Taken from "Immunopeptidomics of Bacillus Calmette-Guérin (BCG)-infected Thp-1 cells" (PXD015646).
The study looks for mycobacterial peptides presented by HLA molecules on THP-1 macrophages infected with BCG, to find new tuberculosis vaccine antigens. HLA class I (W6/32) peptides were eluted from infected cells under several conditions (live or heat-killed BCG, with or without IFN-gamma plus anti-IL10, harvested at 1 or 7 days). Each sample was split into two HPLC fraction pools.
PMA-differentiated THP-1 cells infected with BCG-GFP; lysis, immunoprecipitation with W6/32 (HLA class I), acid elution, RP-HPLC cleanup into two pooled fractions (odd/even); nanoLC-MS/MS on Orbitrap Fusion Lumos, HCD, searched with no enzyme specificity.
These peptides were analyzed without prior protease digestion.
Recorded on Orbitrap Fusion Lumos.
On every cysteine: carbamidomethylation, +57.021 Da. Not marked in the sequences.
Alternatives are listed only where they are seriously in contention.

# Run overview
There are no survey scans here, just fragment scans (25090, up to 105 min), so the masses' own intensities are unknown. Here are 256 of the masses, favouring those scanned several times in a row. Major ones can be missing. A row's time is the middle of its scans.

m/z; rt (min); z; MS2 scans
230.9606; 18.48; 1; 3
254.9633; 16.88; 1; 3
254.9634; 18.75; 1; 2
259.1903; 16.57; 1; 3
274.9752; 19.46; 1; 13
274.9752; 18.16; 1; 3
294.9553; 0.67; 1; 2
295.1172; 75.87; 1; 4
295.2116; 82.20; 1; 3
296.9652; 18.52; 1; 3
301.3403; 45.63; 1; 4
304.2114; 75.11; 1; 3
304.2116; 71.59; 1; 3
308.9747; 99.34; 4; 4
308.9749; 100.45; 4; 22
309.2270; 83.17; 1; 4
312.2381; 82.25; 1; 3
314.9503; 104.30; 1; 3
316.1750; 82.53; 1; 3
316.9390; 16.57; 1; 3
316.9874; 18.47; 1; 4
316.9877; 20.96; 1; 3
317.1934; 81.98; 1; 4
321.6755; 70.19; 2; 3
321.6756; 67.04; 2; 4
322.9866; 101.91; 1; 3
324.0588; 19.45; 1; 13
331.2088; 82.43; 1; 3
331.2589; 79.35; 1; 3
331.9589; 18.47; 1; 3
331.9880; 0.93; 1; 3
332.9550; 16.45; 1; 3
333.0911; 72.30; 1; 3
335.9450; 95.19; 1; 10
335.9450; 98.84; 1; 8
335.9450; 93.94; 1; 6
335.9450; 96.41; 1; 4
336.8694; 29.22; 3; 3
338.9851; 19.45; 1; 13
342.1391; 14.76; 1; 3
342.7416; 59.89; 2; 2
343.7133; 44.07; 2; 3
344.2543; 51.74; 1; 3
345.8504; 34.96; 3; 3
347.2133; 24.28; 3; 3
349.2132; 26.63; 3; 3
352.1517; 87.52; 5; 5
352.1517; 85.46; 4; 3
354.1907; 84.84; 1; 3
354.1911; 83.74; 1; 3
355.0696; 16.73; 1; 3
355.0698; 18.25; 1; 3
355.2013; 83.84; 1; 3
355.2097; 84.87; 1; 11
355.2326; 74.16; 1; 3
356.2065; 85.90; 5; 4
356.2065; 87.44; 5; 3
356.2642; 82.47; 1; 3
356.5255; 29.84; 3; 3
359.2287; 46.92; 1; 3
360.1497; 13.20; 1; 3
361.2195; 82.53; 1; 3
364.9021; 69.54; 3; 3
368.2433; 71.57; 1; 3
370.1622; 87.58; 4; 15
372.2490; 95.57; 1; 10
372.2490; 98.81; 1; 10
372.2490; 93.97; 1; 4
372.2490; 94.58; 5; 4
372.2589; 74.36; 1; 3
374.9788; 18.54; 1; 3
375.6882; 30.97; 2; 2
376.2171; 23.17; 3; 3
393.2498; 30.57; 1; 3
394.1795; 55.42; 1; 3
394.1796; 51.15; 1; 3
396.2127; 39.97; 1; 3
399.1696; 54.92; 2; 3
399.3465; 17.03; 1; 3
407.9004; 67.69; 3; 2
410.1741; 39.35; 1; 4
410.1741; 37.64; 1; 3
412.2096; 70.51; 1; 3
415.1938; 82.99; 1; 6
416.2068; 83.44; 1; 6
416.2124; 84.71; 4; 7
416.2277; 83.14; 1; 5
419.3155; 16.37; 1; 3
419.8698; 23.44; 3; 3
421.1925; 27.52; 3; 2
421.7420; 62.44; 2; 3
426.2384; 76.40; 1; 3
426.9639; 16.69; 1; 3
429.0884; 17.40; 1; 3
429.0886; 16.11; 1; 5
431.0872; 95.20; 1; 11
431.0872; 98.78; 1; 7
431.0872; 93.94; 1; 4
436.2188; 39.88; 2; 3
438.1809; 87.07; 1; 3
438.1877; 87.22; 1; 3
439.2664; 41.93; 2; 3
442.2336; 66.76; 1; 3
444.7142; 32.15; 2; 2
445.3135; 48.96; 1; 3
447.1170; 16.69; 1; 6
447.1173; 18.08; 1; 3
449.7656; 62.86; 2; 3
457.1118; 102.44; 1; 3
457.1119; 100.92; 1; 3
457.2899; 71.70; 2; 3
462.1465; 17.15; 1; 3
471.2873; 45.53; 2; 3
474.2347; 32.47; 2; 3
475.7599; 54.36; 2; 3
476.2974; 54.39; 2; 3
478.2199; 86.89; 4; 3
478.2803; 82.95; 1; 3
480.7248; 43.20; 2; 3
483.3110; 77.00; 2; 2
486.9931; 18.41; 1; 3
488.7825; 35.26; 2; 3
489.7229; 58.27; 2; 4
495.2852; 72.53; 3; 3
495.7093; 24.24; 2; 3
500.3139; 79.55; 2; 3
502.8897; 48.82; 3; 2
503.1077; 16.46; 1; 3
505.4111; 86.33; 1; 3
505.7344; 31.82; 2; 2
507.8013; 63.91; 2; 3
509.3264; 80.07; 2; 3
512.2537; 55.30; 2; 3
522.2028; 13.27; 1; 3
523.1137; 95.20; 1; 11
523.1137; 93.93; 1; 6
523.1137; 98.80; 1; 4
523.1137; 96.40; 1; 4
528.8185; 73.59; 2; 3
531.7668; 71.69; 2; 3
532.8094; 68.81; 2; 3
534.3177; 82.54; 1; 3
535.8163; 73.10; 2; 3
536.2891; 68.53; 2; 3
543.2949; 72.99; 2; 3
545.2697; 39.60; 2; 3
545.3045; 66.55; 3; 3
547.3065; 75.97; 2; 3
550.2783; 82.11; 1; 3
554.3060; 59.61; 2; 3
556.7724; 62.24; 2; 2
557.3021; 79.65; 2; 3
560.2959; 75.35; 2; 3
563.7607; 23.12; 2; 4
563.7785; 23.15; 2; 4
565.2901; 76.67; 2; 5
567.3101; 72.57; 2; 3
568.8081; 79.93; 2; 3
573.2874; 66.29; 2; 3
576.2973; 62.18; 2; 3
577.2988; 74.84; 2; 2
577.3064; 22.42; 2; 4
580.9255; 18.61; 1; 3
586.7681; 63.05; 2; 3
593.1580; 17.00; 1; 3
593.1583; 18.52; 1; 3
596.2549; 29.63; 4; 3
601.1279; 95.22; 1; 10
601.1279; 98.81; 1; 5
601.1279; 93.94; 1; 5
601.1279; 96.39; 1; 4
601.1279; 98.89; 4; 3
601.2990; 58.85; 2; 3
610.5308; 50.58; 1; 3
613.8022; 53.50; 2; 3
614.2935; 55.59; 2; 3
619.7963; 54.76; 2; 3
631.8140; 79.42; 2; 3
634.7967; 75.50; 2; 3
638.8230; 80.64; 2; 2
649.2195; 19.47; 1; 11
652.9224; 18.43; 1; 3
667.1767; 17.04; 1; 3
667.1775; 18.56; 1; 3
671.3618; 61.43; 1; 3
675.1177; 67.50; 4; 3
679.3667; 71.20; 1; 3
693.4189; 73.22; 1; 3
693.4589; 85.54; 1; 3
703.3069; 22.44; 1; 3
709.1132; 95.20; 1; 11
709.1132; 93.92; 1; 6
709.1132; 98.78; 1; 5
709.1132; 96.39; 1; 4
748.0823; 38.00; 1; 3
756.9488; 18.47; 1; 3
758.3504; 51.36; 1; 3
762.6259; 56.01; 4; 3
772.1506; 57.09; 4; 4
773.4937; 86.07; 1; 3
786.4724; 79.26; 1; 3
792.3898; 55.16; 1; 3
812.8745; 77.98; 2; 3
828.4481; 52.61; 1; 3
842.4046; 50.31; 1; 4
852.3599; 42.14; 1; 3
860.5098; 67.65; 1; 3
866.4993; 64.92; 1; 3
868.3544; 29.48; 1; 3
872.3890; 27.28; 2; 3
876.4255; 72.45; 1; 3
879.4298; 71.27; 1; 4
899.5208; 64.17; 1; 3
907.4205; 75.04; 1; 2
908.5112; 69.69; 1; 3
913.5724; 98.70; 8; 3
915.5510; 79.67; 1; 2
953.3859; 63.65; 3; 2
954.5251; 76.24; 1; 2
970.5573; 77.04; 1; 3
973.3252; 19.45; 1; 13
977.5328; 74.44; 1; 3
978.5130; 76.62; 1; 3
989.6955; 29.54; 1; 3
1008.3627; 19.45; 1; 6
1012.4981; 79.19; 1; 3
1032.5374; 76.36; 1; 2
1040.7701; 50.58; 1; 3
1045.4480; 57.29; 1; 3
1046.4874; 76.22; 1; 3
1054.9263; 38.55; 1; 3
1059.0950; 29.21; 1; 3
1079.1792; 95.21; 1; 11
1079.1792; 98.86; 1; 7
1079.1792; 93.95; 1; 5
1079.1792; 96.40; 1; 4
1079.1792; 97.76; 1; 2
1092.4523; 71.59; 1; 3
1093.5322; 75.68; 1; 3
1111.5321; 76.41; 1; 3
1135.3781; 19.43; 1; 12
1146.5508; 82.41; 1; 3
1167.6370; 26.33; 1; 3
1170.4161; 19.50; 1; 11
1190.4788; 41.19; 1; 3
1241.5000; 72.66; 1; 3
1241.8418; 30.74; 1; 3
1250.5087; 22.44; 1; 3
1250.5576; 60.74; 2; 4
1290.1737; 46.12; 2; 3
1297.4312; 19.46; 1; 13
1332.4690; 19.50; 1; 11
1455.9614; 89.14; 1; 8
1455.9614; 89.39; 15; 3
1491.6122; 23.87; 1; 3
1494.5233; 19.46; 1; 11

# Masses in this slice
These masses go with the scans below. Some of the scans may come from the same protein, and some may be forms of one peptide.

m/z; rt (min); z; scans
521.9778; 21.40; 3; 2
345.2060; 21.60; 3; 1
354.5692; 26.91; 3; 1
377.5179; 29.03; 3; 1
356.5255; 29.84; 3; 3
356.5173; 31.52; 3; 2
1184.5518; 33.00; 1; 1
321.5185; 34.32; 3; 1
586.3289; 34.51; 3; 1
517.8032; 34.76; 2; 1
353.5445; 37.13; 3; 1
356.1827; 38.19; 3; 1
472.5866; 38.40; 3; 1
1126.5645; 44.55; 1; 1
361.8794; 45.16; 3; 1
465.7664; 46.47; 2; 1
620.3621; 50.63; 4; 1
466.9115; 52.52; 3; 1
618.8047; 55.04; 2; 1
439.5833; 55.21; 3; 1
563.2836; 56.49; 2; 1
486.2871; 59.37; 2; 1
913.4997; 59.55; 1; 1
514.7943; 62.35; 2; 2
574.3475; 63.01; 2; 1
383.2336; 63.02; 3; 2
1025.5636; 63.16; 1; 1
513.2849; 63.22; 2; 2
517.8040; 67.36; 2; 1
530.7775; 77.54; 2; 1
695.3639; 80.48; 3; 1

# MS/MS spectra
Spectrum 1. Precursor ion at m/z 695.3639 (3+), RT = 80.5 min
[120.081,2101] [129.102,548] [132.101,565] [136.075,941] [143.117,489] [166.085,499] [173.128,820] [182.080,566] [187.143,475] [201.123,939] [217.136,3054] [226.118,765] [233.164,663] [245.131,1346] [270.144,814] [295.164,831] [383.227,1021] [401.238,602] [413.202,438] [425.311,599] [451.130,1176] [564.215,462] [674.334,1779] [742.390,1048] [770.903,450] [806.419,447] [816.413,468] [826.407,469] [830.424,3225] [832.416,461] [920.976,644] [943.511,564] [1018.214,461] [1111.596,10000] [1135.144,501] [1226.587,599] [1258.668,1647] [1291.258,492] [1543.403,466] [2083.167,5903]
Matched peaks: 674.334 is y6 | 830.424 is y8 +GV | 943.511 is y9 +I | 1111.596 is y11 +PA | 1258.668 is y12 +F | 742.390 is y14^2+ +PQ | 770.903 is y15^2+ +G | 806.419 is y16^2+ +A | 245.131 is b2 +ML | 826.407 is b8 | 217.136 is a2 | 226.118 is internal PQ | 120.081 is F immonium
Peptide call: MLLDAGPQFPAIGVGSFARH (90%)

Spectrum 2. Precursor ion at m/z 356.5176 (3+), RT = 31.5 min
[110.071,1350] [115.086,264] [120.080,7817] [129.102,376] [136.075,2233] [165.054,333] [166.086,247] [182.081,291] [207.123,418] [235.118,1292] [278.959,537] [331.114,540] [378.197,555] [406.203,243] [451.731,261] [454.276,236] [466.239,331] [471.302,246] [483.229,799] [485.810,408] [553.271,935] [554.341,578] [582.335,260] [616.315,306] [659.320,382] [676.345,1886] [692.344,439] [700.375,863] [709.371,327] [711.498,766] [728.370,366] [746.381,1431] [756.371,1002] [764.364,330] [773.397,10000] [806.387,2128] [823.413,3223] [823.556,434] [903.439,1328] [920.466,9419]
Matched peaks: 166.086 is y1 +F | 466.239 is y4 +GSR | 553.271 is y5 +S | 709.371 is y6 +R | 823.413 is y7 +N | 920.466 is y8 +P | 659.320 is b6 | 451.731 is b8^2+ +SR | 692.344 is y6-NH3 | 806.387 is y7-NH3 | 903.439 is y8-NH3 | 120.080 is F immonium
Peptide call: FPNRSGSRF (99%)

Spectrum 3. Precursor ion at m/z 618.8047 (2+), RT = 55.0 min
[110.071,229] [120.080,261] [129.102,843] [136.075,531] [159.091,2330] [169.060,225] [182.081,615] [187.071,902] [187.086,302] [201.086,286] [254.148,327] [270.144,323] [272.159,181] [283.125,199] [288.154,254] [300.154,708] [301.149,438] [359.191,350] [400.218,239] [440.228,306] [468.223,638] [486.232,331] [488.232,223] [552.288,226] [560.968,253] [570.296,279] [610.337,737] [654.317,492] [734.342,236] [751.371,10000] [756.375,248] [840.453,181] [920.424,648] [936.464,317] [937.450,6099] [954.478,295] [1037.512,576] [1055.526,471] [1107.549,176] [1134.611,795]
Matched peaks: 182.081 is y1 +Y | 283.125 is y2 +T | 654.317 is y5 +RQS | 751.371 is y6 +P | 937.450 is y7 +W | 1107.549 is y9 +GI | 187.071 is b2 +EG | 300.154 is b3 +I | 486.232 is b4 +W | 954.478 is b8 | 1055.526 is b9 +T | 734.342 is y6-NH3 | 920.424 is y7-NH3 | 169.060 is b2-H2O | 468.223 is b4-H2O | 936.464 is b8-H2O | 1037.512 is b9-H2O | 272.159 is a3 | 570.296 is internal PRQST | 136.075 is Y immonium | 159.091 is W immonium
Peptide call: EGIWPRQSTY (99%)

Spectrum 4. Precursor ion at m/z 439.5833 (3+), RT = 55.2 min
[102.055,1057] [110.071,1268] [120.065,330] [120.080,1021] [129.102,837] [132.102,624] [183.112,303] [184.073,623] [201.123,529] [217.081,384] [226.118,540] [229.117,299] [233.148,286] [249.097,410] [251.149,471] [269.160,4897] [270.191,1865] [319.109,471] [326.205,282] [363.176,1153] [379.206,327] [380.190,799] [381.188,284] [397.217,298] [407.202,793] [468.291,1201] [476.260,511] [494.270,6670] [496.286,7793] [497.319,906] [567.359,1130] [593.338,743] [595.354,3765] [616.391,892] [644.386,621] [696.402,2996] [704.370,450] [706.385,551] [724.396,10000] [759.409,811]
Matched peaks: 132.102 is y1 +L | 269.160 is y2 +H | 397.217 is y3 +Q | 494.270 is y4 +P | 593.338 is y5 +V | 270.191 is b2 +RL | 496.286 is b4 +PE | 595.354 is b5 +V | 724.396 is b6 +E | 251.149 is y2-H2O | 379.206 is y3-H2O | 380.190 is y3-NH3 | 476.260 is y4-H2O | 704.370 is y6-H2O | 706.385 is b6-H2O | 468.291 is a4 | 567.359 is a5 | 696.402 is a6 | 201.123 is internal EV-CO | 226.118 is internal PQ | 229.117 is internal EV | 363.176 is internal PQH | 102.055 is E immonium | 110.071 is H immonium
Peptide call: RLPEVEVPQHL (99%)

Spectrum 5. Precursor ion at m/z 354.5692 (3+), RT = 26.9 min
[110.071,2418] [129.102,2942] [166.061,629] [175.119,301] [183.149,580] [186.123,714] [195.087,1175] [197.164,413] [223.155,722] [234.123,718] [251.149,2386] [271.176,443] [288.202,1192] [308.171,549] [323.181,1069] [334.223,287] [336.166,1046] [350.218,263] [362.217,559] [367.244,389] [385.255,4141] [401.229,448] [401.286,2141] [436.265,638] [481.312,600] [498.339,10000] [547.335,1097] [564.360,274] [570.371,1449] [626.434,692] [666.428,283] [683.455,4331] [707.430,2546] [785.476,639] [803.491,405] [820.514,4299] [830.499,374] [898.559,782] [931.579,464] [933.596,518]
Matched peaks: 288.202 is y2 +RI | 401.286 is y3 +I | 498.339 is y4 +P | 626.434 is y5 +K | 683.455 is y6 +G | 820.514 is y7 +H | 933.596 is y8 +L | 436.265 is b4 | 564.360 is b5 +K | 271.176 is y2-NH3 | 481.312 is y4-NH3 | 666.428 is y6-NH3 | 803.491 is y7-NH3 | 362.217 is b3-NH3 | 547.335 is b5-NH3 | 186.123 is internal GK | 195.087 is internal HG | 223.155 is internal LH-CO | 251.149 is internal LH | 308.171 is internal LHG | 323.181 is internal HGK | 367.244 is internal PIR | 110.071 is H immonium
Peptide call: KLHGKPIRI (99%)

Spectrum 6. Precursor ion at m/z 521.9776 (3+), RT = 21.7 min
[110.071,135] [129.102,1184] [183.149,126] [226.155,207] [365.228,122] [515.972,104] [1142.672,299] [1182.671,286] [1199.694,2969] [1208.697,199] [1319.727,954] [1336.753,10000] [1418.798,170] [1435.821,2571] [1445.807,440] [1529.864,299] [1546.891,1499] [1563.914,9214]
Matched peaks: 1142.672 is y11 | 1199.694 is y12 +G | 1336.753 is y13 +H | 1435.821 is y14 +V | 365.228 is b3 +KVH | 1182.671 is y12-NH3 | 1319.727 is y13-NH3 | 1418.798 is y14-NH3 | 515.972 is parent-H2O^3+ | 1563.914 is parent | 110.071 is H immonium
Peptide call: KVHGSLARAGKVRGQ (90%)

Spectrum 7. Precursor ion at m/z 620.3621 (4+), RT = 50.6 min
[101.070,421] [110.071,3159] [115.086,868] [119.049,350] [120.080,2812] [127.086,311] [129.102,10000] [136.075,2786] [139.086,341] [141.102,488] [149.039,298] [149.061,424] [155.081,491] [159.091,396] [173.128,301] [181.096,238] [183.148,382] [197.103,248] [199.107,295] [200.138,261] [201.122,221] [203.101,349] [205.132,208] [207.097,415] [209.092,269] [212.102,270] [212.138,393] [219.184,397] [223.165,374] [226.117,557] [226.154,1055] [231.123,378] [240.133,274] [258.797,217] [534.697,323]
Matched peaks: no assignments
Peptide call: no reliable match

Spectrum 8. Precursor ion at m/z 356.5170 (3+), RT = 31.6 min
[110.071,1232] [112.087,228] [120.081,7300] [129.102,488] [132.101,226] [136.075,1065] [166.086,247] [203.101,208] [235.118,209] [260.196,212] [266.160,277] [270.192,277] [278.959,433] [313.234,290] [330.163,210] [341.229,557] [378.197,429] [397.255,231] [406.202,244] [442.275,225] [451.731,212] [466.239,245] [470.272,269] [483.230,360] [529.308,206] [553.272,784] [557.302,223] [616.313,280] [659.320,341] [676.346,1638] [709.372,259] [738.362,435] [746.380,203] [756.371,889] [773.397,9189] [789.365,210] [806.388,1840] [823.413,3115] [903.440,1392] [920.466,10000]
Same precursor as scan 2 and at about the same time. The peaks in common include scan 2's b6, b8^2+, y1, y4, y5, y6, y7 and y8.
Matched peaks: 166.086 is y1 +F | 466.239 is y4 +GSR | 553.272 is y5 +S | 709.372 is y6 +R | 823.413 is y7 +N | 920.466 is y8 +P | 659.320 is b6 | 330.163 is b6^2+ | 451.731 is b8^2+ +SR | 806.388 is y7-NH3 | 903.440 is y8-NH3 | 112.087 is R-NH3 immonium | 120.081 is F immonium
Peptide call: FPNRSGSRF (99%)

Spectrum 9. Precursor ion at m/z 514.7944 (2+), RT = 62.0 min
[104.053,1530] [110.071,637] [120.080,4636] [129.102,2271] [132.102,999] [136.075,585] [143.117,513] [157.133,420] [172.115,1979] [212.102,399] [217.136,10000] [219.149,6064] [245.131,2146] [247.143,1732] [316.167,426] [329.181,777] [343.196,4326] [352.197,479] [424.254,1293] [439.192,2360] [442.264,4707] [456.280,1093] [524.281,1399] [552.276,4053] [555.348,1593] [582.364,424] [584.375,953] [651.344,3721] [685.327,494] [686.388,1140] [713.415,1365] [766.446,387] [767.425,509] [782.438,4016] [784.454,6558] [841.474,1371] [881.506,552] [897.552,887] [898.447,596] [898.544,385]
Matched peaks: 132.102 is y1 +L | 343.196 is y3 +PN | 456.280 is y4 +L | 584.375 is y5 +K | 713.415 is y6 +E | 784.454 is y7 +A | 245.131 is b2 +ML | 316.167 is b3 +A | 686.388 is b6 +EKL | 766.446 is y7-H2O | 767.425 is y7-NH3 | 217.136 is a2 | 212.102 is internal PN | 329.181 is internal AEK | 442.264 is internal LAEK | 104.053 is M immonium
Peptide call: MLAEKLPNL (99%)

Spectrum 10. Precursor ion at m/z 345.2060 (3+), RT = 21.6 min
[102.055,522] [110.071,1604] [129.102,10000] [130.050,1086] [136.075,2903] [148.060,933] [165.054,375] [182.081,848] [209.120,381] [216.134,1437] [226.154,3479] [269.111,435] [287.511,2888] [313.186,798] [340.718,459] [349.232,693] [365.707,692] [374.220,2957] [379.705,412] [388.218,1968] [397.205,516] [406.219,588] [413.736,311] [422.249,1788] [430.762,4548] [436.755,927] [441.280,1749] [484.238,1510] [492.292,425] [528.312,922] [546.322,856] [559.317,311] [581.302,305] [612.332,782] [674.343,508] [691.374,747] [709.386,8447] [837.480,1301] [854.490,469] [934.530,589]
Matched peaks: 182.081 is y1 +Y | 269.111 is y2 +S | 397.205 is y3 +K | 484.238 is y4 +S | 612.332 is y5 +K | 709.386 is y6 +P | 837.480 is y7 +K | 934.530 is y8 +P | 691.374 is y6-H2O | 313.186 is internal PKS | 441.280 is internal KPKS | 528.312 is internal PKSKS | 136.075 is Y immonium
Peptide call: VPKPKSKSY (99%)

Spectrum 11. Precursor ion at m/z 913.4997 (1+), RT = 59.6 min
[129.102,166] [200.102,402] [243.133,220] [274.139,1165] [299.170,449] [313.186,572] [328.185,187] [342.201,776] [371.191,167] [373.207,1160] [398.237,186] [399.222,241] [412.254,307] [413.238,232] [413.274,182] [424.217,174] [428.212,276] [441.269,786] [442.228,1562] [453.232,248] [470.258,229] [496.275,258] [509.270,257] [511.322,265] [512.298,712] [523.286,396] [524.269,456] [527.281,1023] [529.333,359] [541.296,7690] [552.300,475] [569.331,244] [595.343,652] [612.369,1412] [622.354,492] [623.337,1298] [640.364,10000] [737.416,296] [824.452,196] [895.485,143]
Matched peaks: 274.139 is y3 +PSA | 373.207 is y4 +V | 200.102 is b2 +AQ | 313.186 is b3 +I | 442.228 is b4 +E | 541.296 is b5 +V | 640.364 is b6 +V | 737.416 is b7 +P | 824.452 is b8 +S | 424.217 is b4-H2O | 523.286 is b5-H2O | 524.269 is b5-NH3 | 622.354 is b6-H2O | 623.337 is b6-NH3 | 612.369 is a6 | 895.485 is parent-H2O | 243.133 is internal IE | 328.185 is internal EVV | 342.201 is internal IEV | 371.191 is internal QIE | 441.269 is internal IEVV | 470.258 is internal QIEV
Peptide call: AQIEVVPSA (99%)

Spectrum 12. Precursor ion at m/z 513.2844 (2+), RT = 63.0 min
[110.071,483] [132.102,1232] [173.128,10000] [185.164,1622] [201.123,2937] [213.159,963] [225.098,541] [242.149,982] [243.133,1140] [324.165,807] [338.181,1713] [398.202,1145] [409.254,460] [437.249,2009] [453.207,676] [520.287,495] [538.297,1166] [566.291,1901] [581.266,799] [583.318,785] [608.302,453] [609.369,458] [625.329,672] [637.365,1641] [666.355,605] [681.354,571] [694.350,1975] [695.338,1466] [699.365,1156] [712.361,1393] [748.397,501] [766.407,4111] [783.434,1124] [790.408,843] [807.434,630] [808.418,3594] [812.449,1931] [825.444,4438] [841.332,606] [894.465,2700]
Matched peaks: 132.102 is y1 +L | 625.329 is y5 | 712.361 is y6 +S | 825.444 is y7 +L | 201.123 is b2 +SL | 538.297 is b5 +LSH | 637.365 is b6 +V | 766.407 is b7 +E | 894.465 is b8 +Q | 242.149 is y2-H2O | 243.133 is y2-NH3 | 608.302 is y5-NH3 | 694.350 is y6-H2O | 695.338 is y6-NH3 | 807.434 is y7-H2O | 808.418 is y7-NH3 | 520.287 is b5-H2O | 748.397 is b7-H2O | 173.128 is a2 | 609.369 is a6 | 225.098 is internal SH | 324.165 is internal SHV | 338.181 is internal LSH | 437.249 is internal LSHV | 453.207 is internal SHVE | 110.071 is H immonium
Peptide call: SLLSHVEQL (99%)

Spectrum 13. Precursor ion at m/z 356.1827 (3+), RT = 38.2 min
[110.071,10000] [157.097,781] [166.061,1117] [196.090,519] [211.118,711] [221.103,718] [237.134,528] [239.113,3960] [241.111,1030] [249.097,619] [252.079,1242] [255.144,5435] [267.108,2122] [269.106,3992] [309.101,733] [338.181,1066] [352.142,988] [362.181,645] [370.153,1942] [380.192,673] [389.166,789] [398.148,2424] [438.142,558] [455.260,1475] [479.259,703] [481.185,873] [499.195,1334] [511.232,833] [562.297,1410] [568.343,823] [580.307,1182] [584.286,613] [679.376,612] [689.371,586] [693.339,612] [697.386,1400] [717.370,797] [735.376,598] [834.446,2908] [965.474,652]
Matched peaks: 255.144 is y2 +HV | 455.260 is y4 +VT | 568.343 is y5 +L | 697.386 is y6 +E | 834.446 is y7 +H | 370.153 is b3 +TMH | 499.195 is b4 +E | 237.134 is y2-H2O | 338.181 is y3-H2O | 679.376 is y6-H2O | 352.142 is b3-H2O | 481.185 is b4-H2O | 693.339 is b6-H2O | 211.118 is internal TH-CO | 221.103 is internal TH-H2O | 239.113 is internal TH | 241.111 is internal MH-CO | 249.097 is internal HE-H2O | 267.108 is internal HE | 269.106 is internal MH | 362.181 is internal HEL-H2O | 380.192 is internal HEL | 398.148 is internal MHE | 479.259 is internal HELV | 511.232 is internal MHEL | 110.071 is H immonium
Peptide call: TMHELVTHV (99%)

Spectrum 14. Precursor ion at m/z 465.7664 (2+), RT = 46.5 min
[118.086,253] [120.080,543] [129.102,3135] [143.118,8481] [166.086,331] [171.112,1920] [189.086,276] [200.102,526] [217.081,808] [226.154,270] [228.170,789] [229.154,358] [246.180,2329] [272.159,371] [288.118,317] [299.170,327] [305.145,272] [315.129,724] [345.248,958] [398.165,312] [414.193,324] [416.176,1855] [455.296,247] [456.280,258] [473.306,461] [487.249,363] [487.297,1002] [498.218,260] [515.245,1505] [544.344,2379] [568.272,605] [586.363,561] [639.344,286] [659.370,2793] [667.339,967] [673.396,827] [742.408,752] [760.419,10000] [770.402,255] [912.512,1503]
Matched peaks: 118.086 is y1 +V | 246.180 is y2 +K | 345.248 is y3 +V | 473.306 is y4 +Q | 544.344 is y5 +A | 659.370 is y6 +D | 760.419 is y7 +T | 171.112 is b2 +GL | 272.159 is b3 +T | 228.170 is y2-H2O | 229.154 is y2-NH3 | 455.296 is y4-H2O | 456.280 is y4-NH3 | 742.408 is y7-H2O | 568.272 is b6-H2O | 667.339 is b7-H2O | 143.118 is a2 | 189.086 is internal TD-CO | 200.102 is internal AQ | 217.081 is internal TD | 288.118 is internal TDA | 299.170 is internal AQV | 315.129 is internal DAQ | 416.176 is internal TDAQ
Peptide call: GLTDAQVKV (99%)

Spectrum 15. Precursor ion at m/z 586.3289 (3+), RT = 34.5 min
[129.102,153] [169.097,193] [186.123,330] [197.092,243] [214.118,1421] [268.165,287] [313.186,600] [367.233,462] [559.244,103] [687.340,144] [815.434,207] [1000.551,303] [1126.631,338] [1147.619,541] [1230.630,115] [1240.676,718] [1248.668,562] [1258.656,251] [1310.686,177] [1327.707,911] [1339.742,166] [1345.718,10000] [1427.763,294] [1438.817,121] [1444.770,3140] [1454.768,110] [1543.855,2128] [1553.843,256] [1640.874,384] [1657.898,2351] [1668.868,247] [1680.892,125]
Matched peaks: 559.244 is y6 | 687.340 is y7 +K | 815.434 is y8 +K | 1000.551 is y10 +GK | 1147.619 is y11 +F | 1248.668 is y12 +T | 1345.718 is y13 +P | 1543.855 is y15 +VV | 1657.898 is y16 +N | 214.118 is b2 +VN | 313.186 is b3 +V | 1327.707 is y13-H2O | 1427.763 is y14-NH3 | 1640.874 is y16-NH3 | 197.092 is b2-NH3 | 186.123 is a2
Peptide call: VNVVPTFGKKKGPNANS (99%)

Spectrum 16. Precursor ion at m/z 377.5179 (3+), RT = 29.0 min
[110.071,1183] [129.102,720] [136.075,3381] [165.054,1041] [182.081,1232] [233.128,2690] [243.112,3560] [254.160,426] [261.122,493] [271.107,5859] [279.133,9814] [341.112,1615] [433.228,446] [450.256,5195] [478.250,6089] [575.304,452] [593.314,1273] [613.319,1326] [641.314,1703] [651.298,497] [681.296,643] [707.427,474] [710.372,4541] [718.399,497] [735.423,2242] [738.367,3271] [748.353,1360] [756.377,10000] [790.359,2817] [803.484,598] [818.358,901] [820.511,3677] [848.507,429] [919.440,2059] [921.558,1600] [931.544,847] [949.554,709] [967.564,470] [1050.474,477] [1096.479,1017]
Matched peaks: 182.081 is y1 +Y | 279.133 is y2 +P | 756.377 is y6 | 919.440 is y7 +Y | 261.122 is y2-H2O | 243.112 is y4-H2O^2+ | 641.314 is y5-H2O | 738.367 is y6-H2O | 254.160 is internal PR | 478.250 is internal PRSH | 575.304 is internal PRSHP | 110.071 is H immonium | 136.075 is Y immonium
Peptide call: NPYPRSHPY (99%)

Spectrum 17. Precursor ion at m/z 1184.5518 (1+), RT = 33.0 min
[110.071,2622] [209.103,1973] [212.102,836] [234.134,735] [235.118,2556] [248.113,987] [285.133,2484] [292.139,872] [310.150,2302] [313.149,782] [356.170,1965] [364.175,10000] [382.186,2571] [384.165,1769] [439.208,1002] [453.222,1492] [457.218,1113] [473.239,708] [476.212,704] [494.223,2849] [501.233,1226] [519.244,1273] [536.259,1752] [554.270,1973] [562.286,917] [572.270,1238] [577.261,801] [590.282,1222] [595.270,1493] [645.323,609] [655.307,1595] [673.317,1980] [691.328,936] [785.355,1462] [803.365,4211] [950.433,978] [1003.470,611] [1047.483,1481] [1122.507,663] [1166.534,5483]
Matched peaks: 494.223 is y4 | 595.270 is y5 +T | 803.365 is y7 +HA | 950.433 is y8 +F | 1047.483 is y9 +P | 235.118 is b2 +HP | 382.186 is b3 +F | 519.244 is b4 +H | 590.282 is b5 +A | 691.328 is b6 +T | 1003.470 is b9 +PNT | 476.212 is y4-H2O | 577.261 is y5-H2O | 785.355 is y7-H2O | 572.270 is b5-H2O | 673.317 is b6-H2O | 562.286 is a5 | 1166.534 is parent-H2O | 209.103 is internal HA | 212.102 is internal PN | 285.133 is internal FH | 292.139 is internal HAT-H2O | 310.150 is internal HAT | 313.149 is internal TPN | 356.170 is internal FHA | 453.222 is internal PFHA | 457.218 is internal FHAT | 554.270 is internal PFHAT | 110.071 is H immonium
Peptide call: HPFHATPNTY (99%)

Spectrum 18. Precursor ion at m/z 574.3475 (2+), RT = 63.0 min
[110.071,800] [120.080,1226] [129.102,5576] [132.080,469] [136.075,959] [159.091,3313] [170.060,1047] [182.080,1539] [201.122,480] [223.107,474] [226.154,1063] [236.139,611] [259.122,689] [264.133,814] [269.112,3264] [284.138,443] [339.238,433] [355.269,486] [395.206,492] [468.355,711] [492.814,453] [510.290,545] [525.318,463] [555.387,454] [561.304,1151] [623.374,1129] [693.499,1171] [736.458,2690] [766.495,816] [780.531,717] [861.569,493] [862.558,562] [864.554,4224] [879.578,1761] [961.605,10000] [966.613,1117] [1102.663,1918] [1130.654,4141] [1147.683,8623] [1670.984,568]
Matched peaks: 182.080 is y1 +Y | 269.112 is y2 +S | 510.290 is y4 +KI | 623.374 is y5 +L | 736.458 is y6 +I | 864.554 is y7 +K | 961.605 is y8 +P | 284.138 is b2 +WP | 525.318 is b4 +KI | 766.495 is b6 +LK | 879.578 is b7 +I | 966.613 is b8 +S | 395.206 is b3-NH3 | 861.569 is b7-H2O | 862.558 is b7-NH3 | 1147.683 is parent | 201.122 is internal IS | 226.154 is internal PK | 339.238 is internal PKI | 355.269 is internal KIL | 468.355 is internal ILKI | 693.499 is internal PKILKI | 136.075 is Y immonium | 159.091 is W immonium
Peptide call: WPKILKISY (99%)

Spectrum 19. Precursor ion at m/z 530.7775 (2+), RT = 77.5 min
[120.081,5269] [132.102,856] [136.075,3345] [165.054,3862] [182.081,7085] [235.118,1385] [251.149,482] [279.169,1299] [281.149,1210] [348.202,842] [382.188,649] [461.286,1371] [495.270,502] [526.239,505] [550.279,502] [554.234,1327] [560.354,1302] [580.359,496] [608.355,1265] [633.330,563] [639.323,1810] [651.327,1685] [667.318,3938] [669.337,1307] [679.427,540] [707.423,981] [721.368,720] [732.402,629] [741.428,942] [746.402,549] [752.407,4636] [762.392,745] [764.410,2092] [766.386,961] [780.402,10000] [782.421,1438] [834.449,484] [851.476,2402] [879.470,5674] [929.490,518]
Matched peaks: 182.081 is y1 +Y | 281.149 is y2 +V | 741.428 is y6 | 554.234 is b5 | 667.318 is b6 +L | 780.402 is b7 +L | 879.470 is b8 +V | 762.392 is b7-H2O | 526.239 is a5 | 639.323 is a6 | 752.407 is a7 | 851.476 is a8 | 235.118 is internal PH | 251.149 is internal HL | 348.202 is internal PHL | 382.188 is internal FPH | 461.286 is internal PHLL | 495.270 is internal FPHL | 560.354 is internal PHLLV | 120.081 is F immonium | 136.075 is Y immonium
Peptide call: GDFPHLLVY (99%)

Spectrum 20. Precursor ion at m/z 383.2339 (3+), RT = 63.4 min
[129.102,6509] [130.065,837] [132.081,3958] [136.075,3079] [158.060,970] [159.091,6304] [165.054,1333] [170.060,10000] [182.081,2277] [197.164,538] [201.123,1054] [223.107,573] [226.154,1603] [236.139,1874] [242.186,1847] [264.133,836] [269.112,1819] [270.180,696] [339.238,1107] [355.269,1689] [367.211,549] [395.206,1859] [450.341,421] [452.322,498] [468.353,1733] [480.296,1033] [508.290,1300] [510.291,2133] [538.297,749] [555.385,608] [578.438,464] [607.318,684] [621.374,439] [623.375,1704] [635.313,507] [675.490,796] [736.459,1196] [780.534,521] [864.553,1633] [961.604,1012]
The same neutral mass as scan 18, at another charge and at about the same time. Shared peaks include that scan's y1, y2, y4, y5, y6, y7 and y8.
Matched peaks: 182.081 is y1 +Y | 269.112 is y2 +S | 510.291 is y4 +KI | 623.375 is y5 +L | 736.459 is y6 +I | 864.553 is y7 +K | 961.604 is y8 +P | 395.206 is b3-NH3 | 508.290 is b4-NH3 | 621.374 is b5-NH3 | 339.238 is internal PKI | 355.269 is internal KIL | 452.322 is internal PKIL | 468.353 is internal ILKI | 136.075 is Y immonium | 159.091 is W immonium
Peptide call: WPKILKISY (99%)

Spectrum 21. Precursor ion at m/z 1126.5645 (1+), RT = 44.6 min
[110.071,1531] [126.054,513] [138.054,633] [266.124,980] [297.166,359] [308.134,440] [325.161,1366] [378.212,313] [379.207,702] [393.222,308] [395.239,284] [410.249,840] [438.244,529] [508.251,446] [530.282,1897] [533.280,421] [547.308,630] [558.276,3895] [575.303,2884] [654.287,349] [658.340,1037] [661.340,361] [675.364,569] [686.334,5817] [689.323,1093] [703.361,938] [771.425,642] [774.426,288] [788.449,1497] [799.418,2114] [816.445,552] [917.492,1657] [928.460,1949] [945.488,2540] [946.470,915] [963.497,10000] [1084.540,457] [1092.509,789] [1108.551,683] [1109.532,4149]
Matched peaks: 689.323 is y5 | 325.161 is b3 +(pyro)-QGR | 438.244 is b4 +I | 575.303 is b5 +H | 703.361 is b6 +Q | 816.445 is b7 +I | 945.488 is b8 +E | 558.276 is b5-NH3 | 686.334 is b6-NH3 | 799.418 is b7-NH3 | 928.460 is b8-NH3 | 297.166 is a3 | 410.249 is a4 | 547.308 is a5 | 675.364 is a6 | 788.449 is a7 | 917.492 is a8 | 1108.551 is parent-H2O | 1109.532 is parent-NH3 | 266.124 is internal HQ | 379.207 is internal IHQ | 508.251 is internal HQIE | 110.071 is H immonium
Peptide call: (pyro)-QGRIHQIEY (99%)

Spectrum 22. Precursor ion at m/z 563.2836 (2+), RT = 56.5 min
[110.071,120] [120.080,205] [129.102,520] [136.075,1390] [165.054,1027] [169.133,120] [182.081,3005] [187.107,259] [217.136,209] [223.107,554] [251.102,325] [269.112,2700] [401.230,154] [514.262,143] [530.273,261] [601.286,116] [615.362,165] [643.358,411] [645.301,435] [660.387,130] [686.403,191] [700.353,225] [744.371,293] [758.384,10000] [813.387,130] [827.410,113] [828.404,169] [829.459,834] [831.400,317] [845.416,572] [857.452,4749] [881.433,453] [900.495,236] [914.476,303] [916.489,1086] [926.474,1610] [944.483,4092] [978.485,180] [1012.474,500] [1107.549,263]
Matched peaks: 182.081 is y1 +Y | 269.112 is y2 +S | 881.433 is y7 | 1012.474 is y8 +M | 401.230 is b3 +IMR | 530.273 is b4 +E | 643.358 is b5 +L | 758.384 is b6 +D | 857.452 is b7 +V | 944.483 is b8 +S | 251.102 is y2-H2O | 926.474 is b8-H2O | 217.136 is a2 | 615.362 is a5 | 829.459 is a7 | 916.489 is a8 | 187.107 is internal VS | 514.262 is internal RELD | 136.075 is Y immonium
Peptide call: IMRELDVSY (99%)

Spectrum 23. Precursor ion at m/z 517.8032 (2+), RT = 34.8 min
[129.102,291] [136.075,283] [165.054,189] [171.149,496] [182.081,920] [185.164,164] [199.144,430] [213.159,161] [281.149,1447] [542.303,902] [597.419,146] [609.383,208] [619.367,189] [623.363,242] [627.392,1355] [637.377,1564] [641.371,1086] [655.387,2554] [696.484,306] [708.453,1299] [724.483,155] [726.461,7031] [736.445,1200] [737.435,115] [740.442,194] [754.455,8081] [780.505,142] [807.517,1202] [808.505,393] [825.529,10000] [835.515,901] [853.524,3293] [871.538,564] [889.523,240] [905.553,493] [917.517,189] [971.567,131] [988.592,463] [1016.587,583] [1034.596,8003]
Matched peaks: 182.081 is y1 +Y | 281.149 is y2 +V | 905.553 is y8 | 542.303 is b5 | 655.387 is b6 +I | 754.455 is b7 +V | 853.524 is b8 +V | 637.377 is b6-H2O | 736.445 is b7-H2O | 737.435 is b7-NH3 | 835.515 is b8-H2O | 627.392 is a6 | 726.461 is a7 | 825.529 is a8 | 1034.596 is parent | 136.075 is Y immonium
Peptide call: EARGKIVVY (98%)

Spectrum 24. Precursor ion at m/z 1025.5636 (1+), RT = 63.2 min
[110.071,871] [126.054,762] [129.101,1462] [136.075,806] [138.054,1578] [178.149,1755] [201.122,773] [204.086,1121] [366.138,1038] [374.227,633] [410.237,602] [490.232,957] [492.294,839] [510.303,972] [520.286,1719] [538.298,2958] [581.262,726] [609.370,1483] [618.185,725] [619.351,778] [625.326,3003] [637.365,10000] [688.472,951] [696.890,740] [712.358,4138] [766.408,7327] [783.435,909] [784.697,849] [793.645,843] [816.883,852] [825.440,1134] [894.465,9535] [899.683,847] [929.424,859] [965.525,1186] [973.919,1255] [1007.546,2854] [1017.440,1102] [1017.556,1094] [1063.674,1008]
Same neutral mass as scan 12, in a different charge state and at about the same time. Recurring here: that scan's b2, b5, b6, b7, b8, y5, y6 and y7.
Matched peaks: 625.326 is y5 | 712.358 is y6 +S | 825.440 is y7 +L | 201.122 is b2 +SL | 538.298 is b5 +LSH | 637.365 is b6 +V | 766.408 is b7 +E | 894.465 is b8 +Q | 520.286 is b5-H2O | 619.351 is b6-H2O | 510.303 is a5 | 609.370 is a6 | 1007.546 is parent-H2O | 110.071 is H immonium
Peptide call: SLLSHVEQL (99%)

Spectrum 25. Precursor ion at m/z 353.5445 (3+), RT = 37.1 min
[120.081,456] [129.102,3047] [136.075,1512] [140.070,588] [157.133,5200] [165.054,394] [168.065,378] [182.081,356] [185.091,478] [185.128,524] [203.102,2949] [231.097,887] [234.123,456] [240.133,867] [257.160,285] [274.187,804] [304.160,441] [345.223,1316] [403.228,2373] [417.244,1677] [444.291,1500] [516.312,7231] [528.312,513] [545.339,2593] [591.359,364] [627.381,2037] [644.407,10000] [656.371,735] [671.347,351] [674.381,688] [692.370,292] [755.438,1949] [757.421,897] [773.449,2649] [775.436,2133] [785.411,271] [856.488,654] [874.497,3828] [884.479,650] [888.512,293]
Matched peaks: 274.187 is y2 +RV | 403.228 is y3 +E | 516.312 is y4 +L | 644.407 is y5 +K | 773.449 is y6 +E | 874.497 is y7 +T | 185.128 is b2 +AI | 257.160 is y2-NH3 | 627.381 is y5-NH3 | 755.438 is y6-H2O | 856.488 is y7-H2O | 157.133 is a2 | 203.102 is internal TE-CO | 231.097 is internal TE
Peptide call: AITEKLERV (99%)

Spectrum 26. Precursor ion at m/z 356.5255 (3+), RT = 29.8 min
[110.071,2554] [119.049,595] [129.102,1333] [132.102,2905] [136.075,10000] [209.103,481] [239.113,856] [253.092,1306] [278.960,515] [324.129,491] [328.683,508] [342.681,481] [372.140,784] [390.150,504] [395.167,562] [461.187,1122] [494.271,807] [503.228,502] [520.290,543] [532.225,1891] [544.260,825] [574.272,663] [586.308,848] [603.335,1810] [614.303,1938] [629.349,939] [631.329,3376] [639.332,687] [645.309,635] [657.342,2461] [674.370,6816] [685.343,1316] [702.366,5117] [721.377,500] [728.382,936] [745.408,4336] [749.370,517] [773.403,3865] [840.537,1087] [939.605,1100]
Matched peaks: 132.102 is y1 +L | 494.271 is b4 | 631.329 is b5 +H | 702.366 is b6 +A | 773.403 is b7 +A | 614.303 is b5-NH3 | 685.343 is b6-NH3 | 342.681 is b6-H2O^2+ | 603.335 is a5 | 674.370 is a6 | 745.408 is a7 | 209.103 is internal HA | 253.092 is internal HD | 324.129 is internal DHA | 390.150 is internal HDH | 395.167 is internal DHAA | 461.187 is internal HDHA | 110.071 is H immonium | 136.075 is Y immonium
Peptide call: KLHDHAAYL (99%)

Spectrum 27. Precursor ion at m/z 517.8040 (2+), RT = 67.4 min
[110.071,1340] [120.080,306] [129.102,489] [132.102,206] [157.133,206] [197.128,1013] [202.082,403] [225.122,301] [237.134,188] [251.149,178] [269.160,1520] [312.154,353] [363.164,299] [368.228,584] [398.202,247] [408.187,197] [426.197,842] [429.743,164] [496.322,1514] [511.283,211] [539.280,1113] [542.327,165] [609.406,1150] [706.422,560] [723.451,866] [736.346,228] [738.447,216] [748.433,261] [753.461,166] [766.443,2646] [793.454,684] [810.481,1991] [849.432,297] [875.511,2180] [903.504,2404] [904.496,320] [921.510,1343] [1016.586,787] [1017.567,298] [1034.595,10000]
Matched peaks: 132.102 is y1 +L | 269.160 is y2 +H | 368.228 is y3 +V | 496.322 is y4 +K | 609.406 is y5 +L | 723.451 is y6 +N | 810.481 is y7 +S | 225.122 is b2 +(pyro)-QL | 312.154 is b3 +S | 426.197 is b4 +N | 539.280 is b5 +L | 766.443 is b7 +KV | 903.504 is b8 +H | 251.149 is y2-H2O | 706.422 is y6-NH3 | 793.454 is y7-NH3 | 408.187 is b4-H2O | 748.433 is b7-H2O | 197.128 is a2 | 398.202 is a4 | 511.283 is a5 | 738.447 is a7 | 875.511 is a8 | 1034.595 is parent | 202.082 is internal SN | 237.134 is internal VH | 110.071 is H immonium
Peptide call: (pyro)-QLSNLKVHL (99%)

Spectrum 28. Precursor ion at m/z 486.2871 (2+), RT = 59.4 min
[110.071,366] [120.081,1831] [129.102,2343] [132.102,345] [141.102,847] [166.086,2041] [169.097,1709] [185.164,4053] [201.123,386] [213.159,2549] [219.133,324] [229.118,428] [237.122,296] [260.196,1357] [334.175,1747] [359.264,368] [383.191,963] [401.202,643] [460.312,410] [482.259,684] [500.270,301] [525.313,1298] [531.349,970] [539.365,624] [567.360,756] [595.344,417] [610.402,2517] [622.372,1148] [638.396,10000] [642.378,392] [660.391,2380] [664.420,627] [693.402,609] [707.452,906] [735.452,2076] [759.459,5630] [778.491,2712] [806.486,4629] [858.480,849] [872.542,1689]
Matched peaks: 166.086 is y1 +F | 237.122 is y2 +A | 334.175 is y3 +P | 858.480 is y8 | 567.360 is b5 | 638.396 is b6 +A | 735.452 is b7 +P | 806.486 is b8 +A | 539.365 is a5 | 610.402 is a6 | 707.452 is a7 | 778.491 is a8 | 525.313 is internal PRSLA | 120.081 is F immonium
Peptide call: LPRSLAPAF (99%)
Probable co-eluting peptide: VLVEATVKL, 2+, precursor 486.31. Ions: 132.102 is y1 | 213.159 is b2 | 260.196 is y2 | 359.264 is y3 | 460.312 is y4 | 531.349 is y5 | 660.391 is y6 | 759.459 is y7 | 872.542 is y8

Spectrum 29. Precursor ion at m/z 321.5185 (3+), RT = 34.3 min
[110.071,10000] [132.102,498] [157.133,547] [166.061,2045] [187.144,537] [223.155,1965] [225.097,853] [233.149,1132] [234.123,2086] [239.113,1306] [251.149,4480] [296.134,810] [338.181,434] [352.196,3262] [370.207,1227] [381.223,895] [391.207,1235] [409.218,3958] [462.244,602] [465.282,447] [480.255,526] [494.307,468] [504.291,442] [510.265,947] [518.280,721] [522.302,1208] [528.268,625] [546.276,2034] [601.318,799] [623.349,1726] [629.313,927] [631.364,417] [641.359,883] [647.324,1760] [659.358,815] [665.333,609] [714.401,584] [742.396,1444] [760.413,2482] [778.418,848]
Matched peaks: 132.102 is y1 +I | 233.149 is y2 +T | 370.207 is y3 +H | 641.359 is y6 +SAI | 778.418 is y7 +H | 409.218 is b4 | 480.255 is b5 +A | 352.196 is y3-H2O | 465.282 is y4-H2O | 623.349 is y6-H2O | 760.413 is y7-H2O | 391.207 is b4-H2O | 462.244 is b5-H2O | 157.133 is a2 | 381.223 is a4 | 223.155 is internal LH-CO | 225.097 is internal HS | 239.113 is internal HT | 251.149 is internal LH | 296.134 is internal HSA | 338.181 is internal LHS | 110.071 is H immonium
Peptide call: ALHSAIHTI (98%)

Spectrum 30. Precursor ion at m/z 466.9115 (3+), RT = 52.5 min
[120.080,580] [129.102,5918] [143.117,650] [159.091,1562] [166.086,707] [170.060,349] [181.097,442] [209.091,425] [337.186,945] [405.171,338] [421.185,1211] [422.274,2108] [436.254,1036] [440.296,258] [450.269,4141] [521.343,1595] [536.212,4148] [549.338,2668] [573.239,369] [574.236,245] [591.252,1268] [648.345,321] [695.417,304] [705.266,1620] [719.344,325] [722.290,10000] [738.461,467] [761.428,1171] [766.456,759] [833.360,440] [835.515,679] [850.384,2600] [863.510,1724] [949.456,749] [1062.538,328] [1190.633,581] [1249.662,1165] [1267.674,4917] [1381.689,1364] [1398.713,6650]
Matched peaks: 421.185 is y3 +RDM | 536.212 is y4 +D | 722.290 is y5 +W | 850.384 is y6 +K | 949.456 is y7 +V | 1062.538 is y8 +I | 1190.633 is y9 +K | 209.091 is b2 +(pyro)-QP | 337.186 is b3 +K | 450.269 is b4 +I | 549.338 is b5 +V | 863.510 is b7 +KW | 1249.662 is b10 +DRD | 705.266 is y5-NH3 | 833.360 is y6-NH3 | 181.097 is a2 | 422.274 is a4 | 521.343 is a5 | 835.515 is a7 | 1398.713 is parent | 573.239 is internal WDRD | 159.091 is W immonium
Peptide call: (pyro)-QPKIVKWDRDM (99%)

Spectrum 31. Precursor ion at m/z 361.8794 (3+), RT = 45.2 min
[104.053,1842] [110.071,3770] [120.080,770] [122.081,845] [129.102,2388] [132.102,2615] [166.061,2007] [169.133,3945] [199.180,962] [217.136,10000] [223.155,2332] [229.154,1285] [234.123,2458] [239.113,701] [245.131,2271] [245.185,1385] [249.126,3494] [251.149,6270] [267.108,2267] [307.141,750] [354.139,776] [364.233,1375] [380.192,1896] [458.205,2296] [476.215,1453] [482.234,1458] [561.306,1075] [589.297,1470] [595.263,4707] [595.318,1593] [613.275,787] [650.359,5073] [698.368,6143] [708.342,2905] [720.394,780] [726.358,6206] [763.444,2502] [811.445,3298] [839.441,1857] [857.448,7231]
Matched peaks: 132.102 is y1 +L | 245.185 is y2 +L | 720.394 is y6 | 857.448 is y7 +H | 364.233 is b3 +ILH | 839.441 is b7 | 199.180 is a2 | 811.445 is a7 | 354.139 is internal HES | 380.192 is internal LHE | 476.215 is internal ESKM | 482.234 is internal HESK | 104.053 is M immonium | 110.071 is H immonium
Peptide call: ILHESKMLL (90%)

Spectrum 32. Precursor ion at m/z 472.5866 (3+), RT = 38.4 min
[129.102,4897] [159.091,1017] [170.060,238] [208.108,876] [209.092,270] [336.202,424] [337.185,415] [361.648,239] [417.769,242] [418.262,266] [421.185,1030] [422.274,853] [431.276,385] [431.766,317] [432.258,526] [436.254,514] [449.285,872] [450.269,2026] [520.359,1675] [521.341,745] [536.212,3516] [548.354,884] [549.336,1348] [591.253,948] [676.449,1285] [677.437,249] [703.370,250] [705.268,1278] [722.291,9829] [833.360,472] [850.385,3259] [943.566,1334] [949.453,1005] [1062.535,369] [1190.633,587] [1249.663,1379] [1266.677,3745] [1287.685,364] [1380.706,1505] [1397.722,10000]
Relative to scan 30, the neutral mass is about 17.03 Da heavier. The peaks in common include scan 30's y3, y4, y5, y6, y7, y8 and y9.
Matched peaks: 421.185 is y3 +RDM | 536.212 is y4 +D | 722.291 is y5 +W | 361.648 is y5^2+ | 850.385 is y6 +K | 949.453 is y7 +V | 1062.535 is y8 +I | 1190.633 is y9 +K | 1287.685 is y10 +P | 705.268 is y5-NH3 | 833.360 is y6-NH3 | 208.108 is b2-H2O | 209.092 is b2-NH3 | 336.202 is b3-H2O | 337.185 is b3-NH3 | 449.285 is b4-H2O | 450.269 is b4-NH3 | 548.354 is b5-H2O | 549.336 is b5-NH3 | 676.449 is b6-H2O | 677.437 is b6-NH3 | 431.766 is b7-H2O^2+ | 432.258 is b7-NH3^2+ | 1249.663 is b10-NH3 | 159.091 is W immonium
Peptide call: QPKIVKWDRDM (99%)

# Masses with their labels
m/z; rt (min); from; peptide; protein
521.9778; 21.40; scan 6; KVHGSLARAGKVRGQ; FAU
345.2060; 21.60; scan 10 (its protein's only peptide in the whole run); VPKPKSKSY; NDUFS4 (rests on one peptide)
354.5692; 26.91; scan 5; KLHGKPIRI; PTBP1
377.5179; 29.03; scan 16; NPYPRSHPY; FOSL2
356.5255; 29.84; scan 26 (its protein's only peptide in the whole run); KLHDHAAYL; STAG3L1 (rests on one peptide)
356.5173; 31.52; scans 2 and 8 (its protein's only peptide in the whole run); FPNRSGSRF; MIER2 (rests on one peptide)
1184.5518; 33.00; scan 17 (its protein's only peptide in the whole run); HPFHATPNTY; EZH2 (rests on one peptide)
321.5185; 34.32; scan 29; ALHSAIHTI; CYBB
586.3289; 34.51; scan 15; VNVVPTFGKKKGPNANS; FAU
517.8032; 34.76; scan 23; EARGKIVVY; CPQ
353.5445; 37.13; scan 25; AITEKLERV; UTRN
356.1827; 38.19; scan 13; TMHELVTHV; ZIC2 (or a close relative)
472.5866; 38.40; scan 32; QPKIVKWDRDM; B2M
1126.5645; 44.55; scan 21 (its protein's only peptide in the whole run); (pyro)-QGRIHQIEY; PSMA1 (rests on one peptide)
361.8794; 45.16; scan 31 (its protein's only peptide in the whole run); ILHESKMLL; COG1 (rests on one peptide)
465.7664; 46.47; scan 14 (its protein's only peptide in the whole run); GLTDAQVKV; HLX (rests on one peptide)
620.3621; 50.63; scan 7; unassigned; -
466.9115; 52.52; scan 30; (pyro)-QPKIVKWDRDM; B2M
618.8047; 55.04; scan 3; EGIWPRQSTY; ABHD3
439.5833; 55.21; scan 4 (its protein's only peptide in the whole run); RLPEVEVPQHL; NUCB1 (rests on one peptide)
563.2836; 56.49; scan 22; IMRELDVSY; STT3A
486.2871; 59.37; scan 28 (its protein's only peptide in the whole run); LPRSLAPAF; DGLUCY (rests on one peptide)
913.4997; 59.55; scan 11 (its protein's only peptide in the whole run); AQIEVVPSA; RPL12 (rests on one peptide)
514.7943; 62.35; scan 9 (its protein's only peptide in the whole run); MLAEKLPNL; ANP32B (rests on one peptide)
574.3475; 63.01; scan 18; WPKILKISY; EPB41L2 (or a close relative)
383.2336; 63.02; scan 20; WPKILKISY; EPB41L2 (or a close relative)
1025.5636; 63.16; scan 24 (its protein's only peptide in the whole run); SLLSHVEQL; MAD2L2 (rests on one peptide)
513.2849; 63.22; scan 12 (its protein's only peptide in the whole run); SLLSHVEQL; MAD2L2 (rests on one peptide)
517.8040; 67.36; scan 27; (pyro)-QLSNLKVHL; PRDM1 (or a close relative)
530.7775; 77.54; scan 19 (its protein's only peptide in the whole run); GDFPHLLVY; RFC3 (rests on one peptide)
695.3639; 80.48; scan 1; MLLDAGPQFPAIGVGSFARH; ZIC2

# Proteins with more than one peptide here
- Scans 1 and 13: 2 peptides of Zinc finger protein ZIC 2 (ZIC2, O95409, Homo sapiens). These scans cover residues 1-20 and 279-287 of its 532 residues. 1 of the peptides could also come from a close relative.
- Scans 6 and 15: 2 peptides of Ubiquitin-like FUBI-ribosomal protein eS30 fusion protein (FAU, P62861, Homo sapiens). These scans cover residues 75-89 and 117-133 of its 133 residues.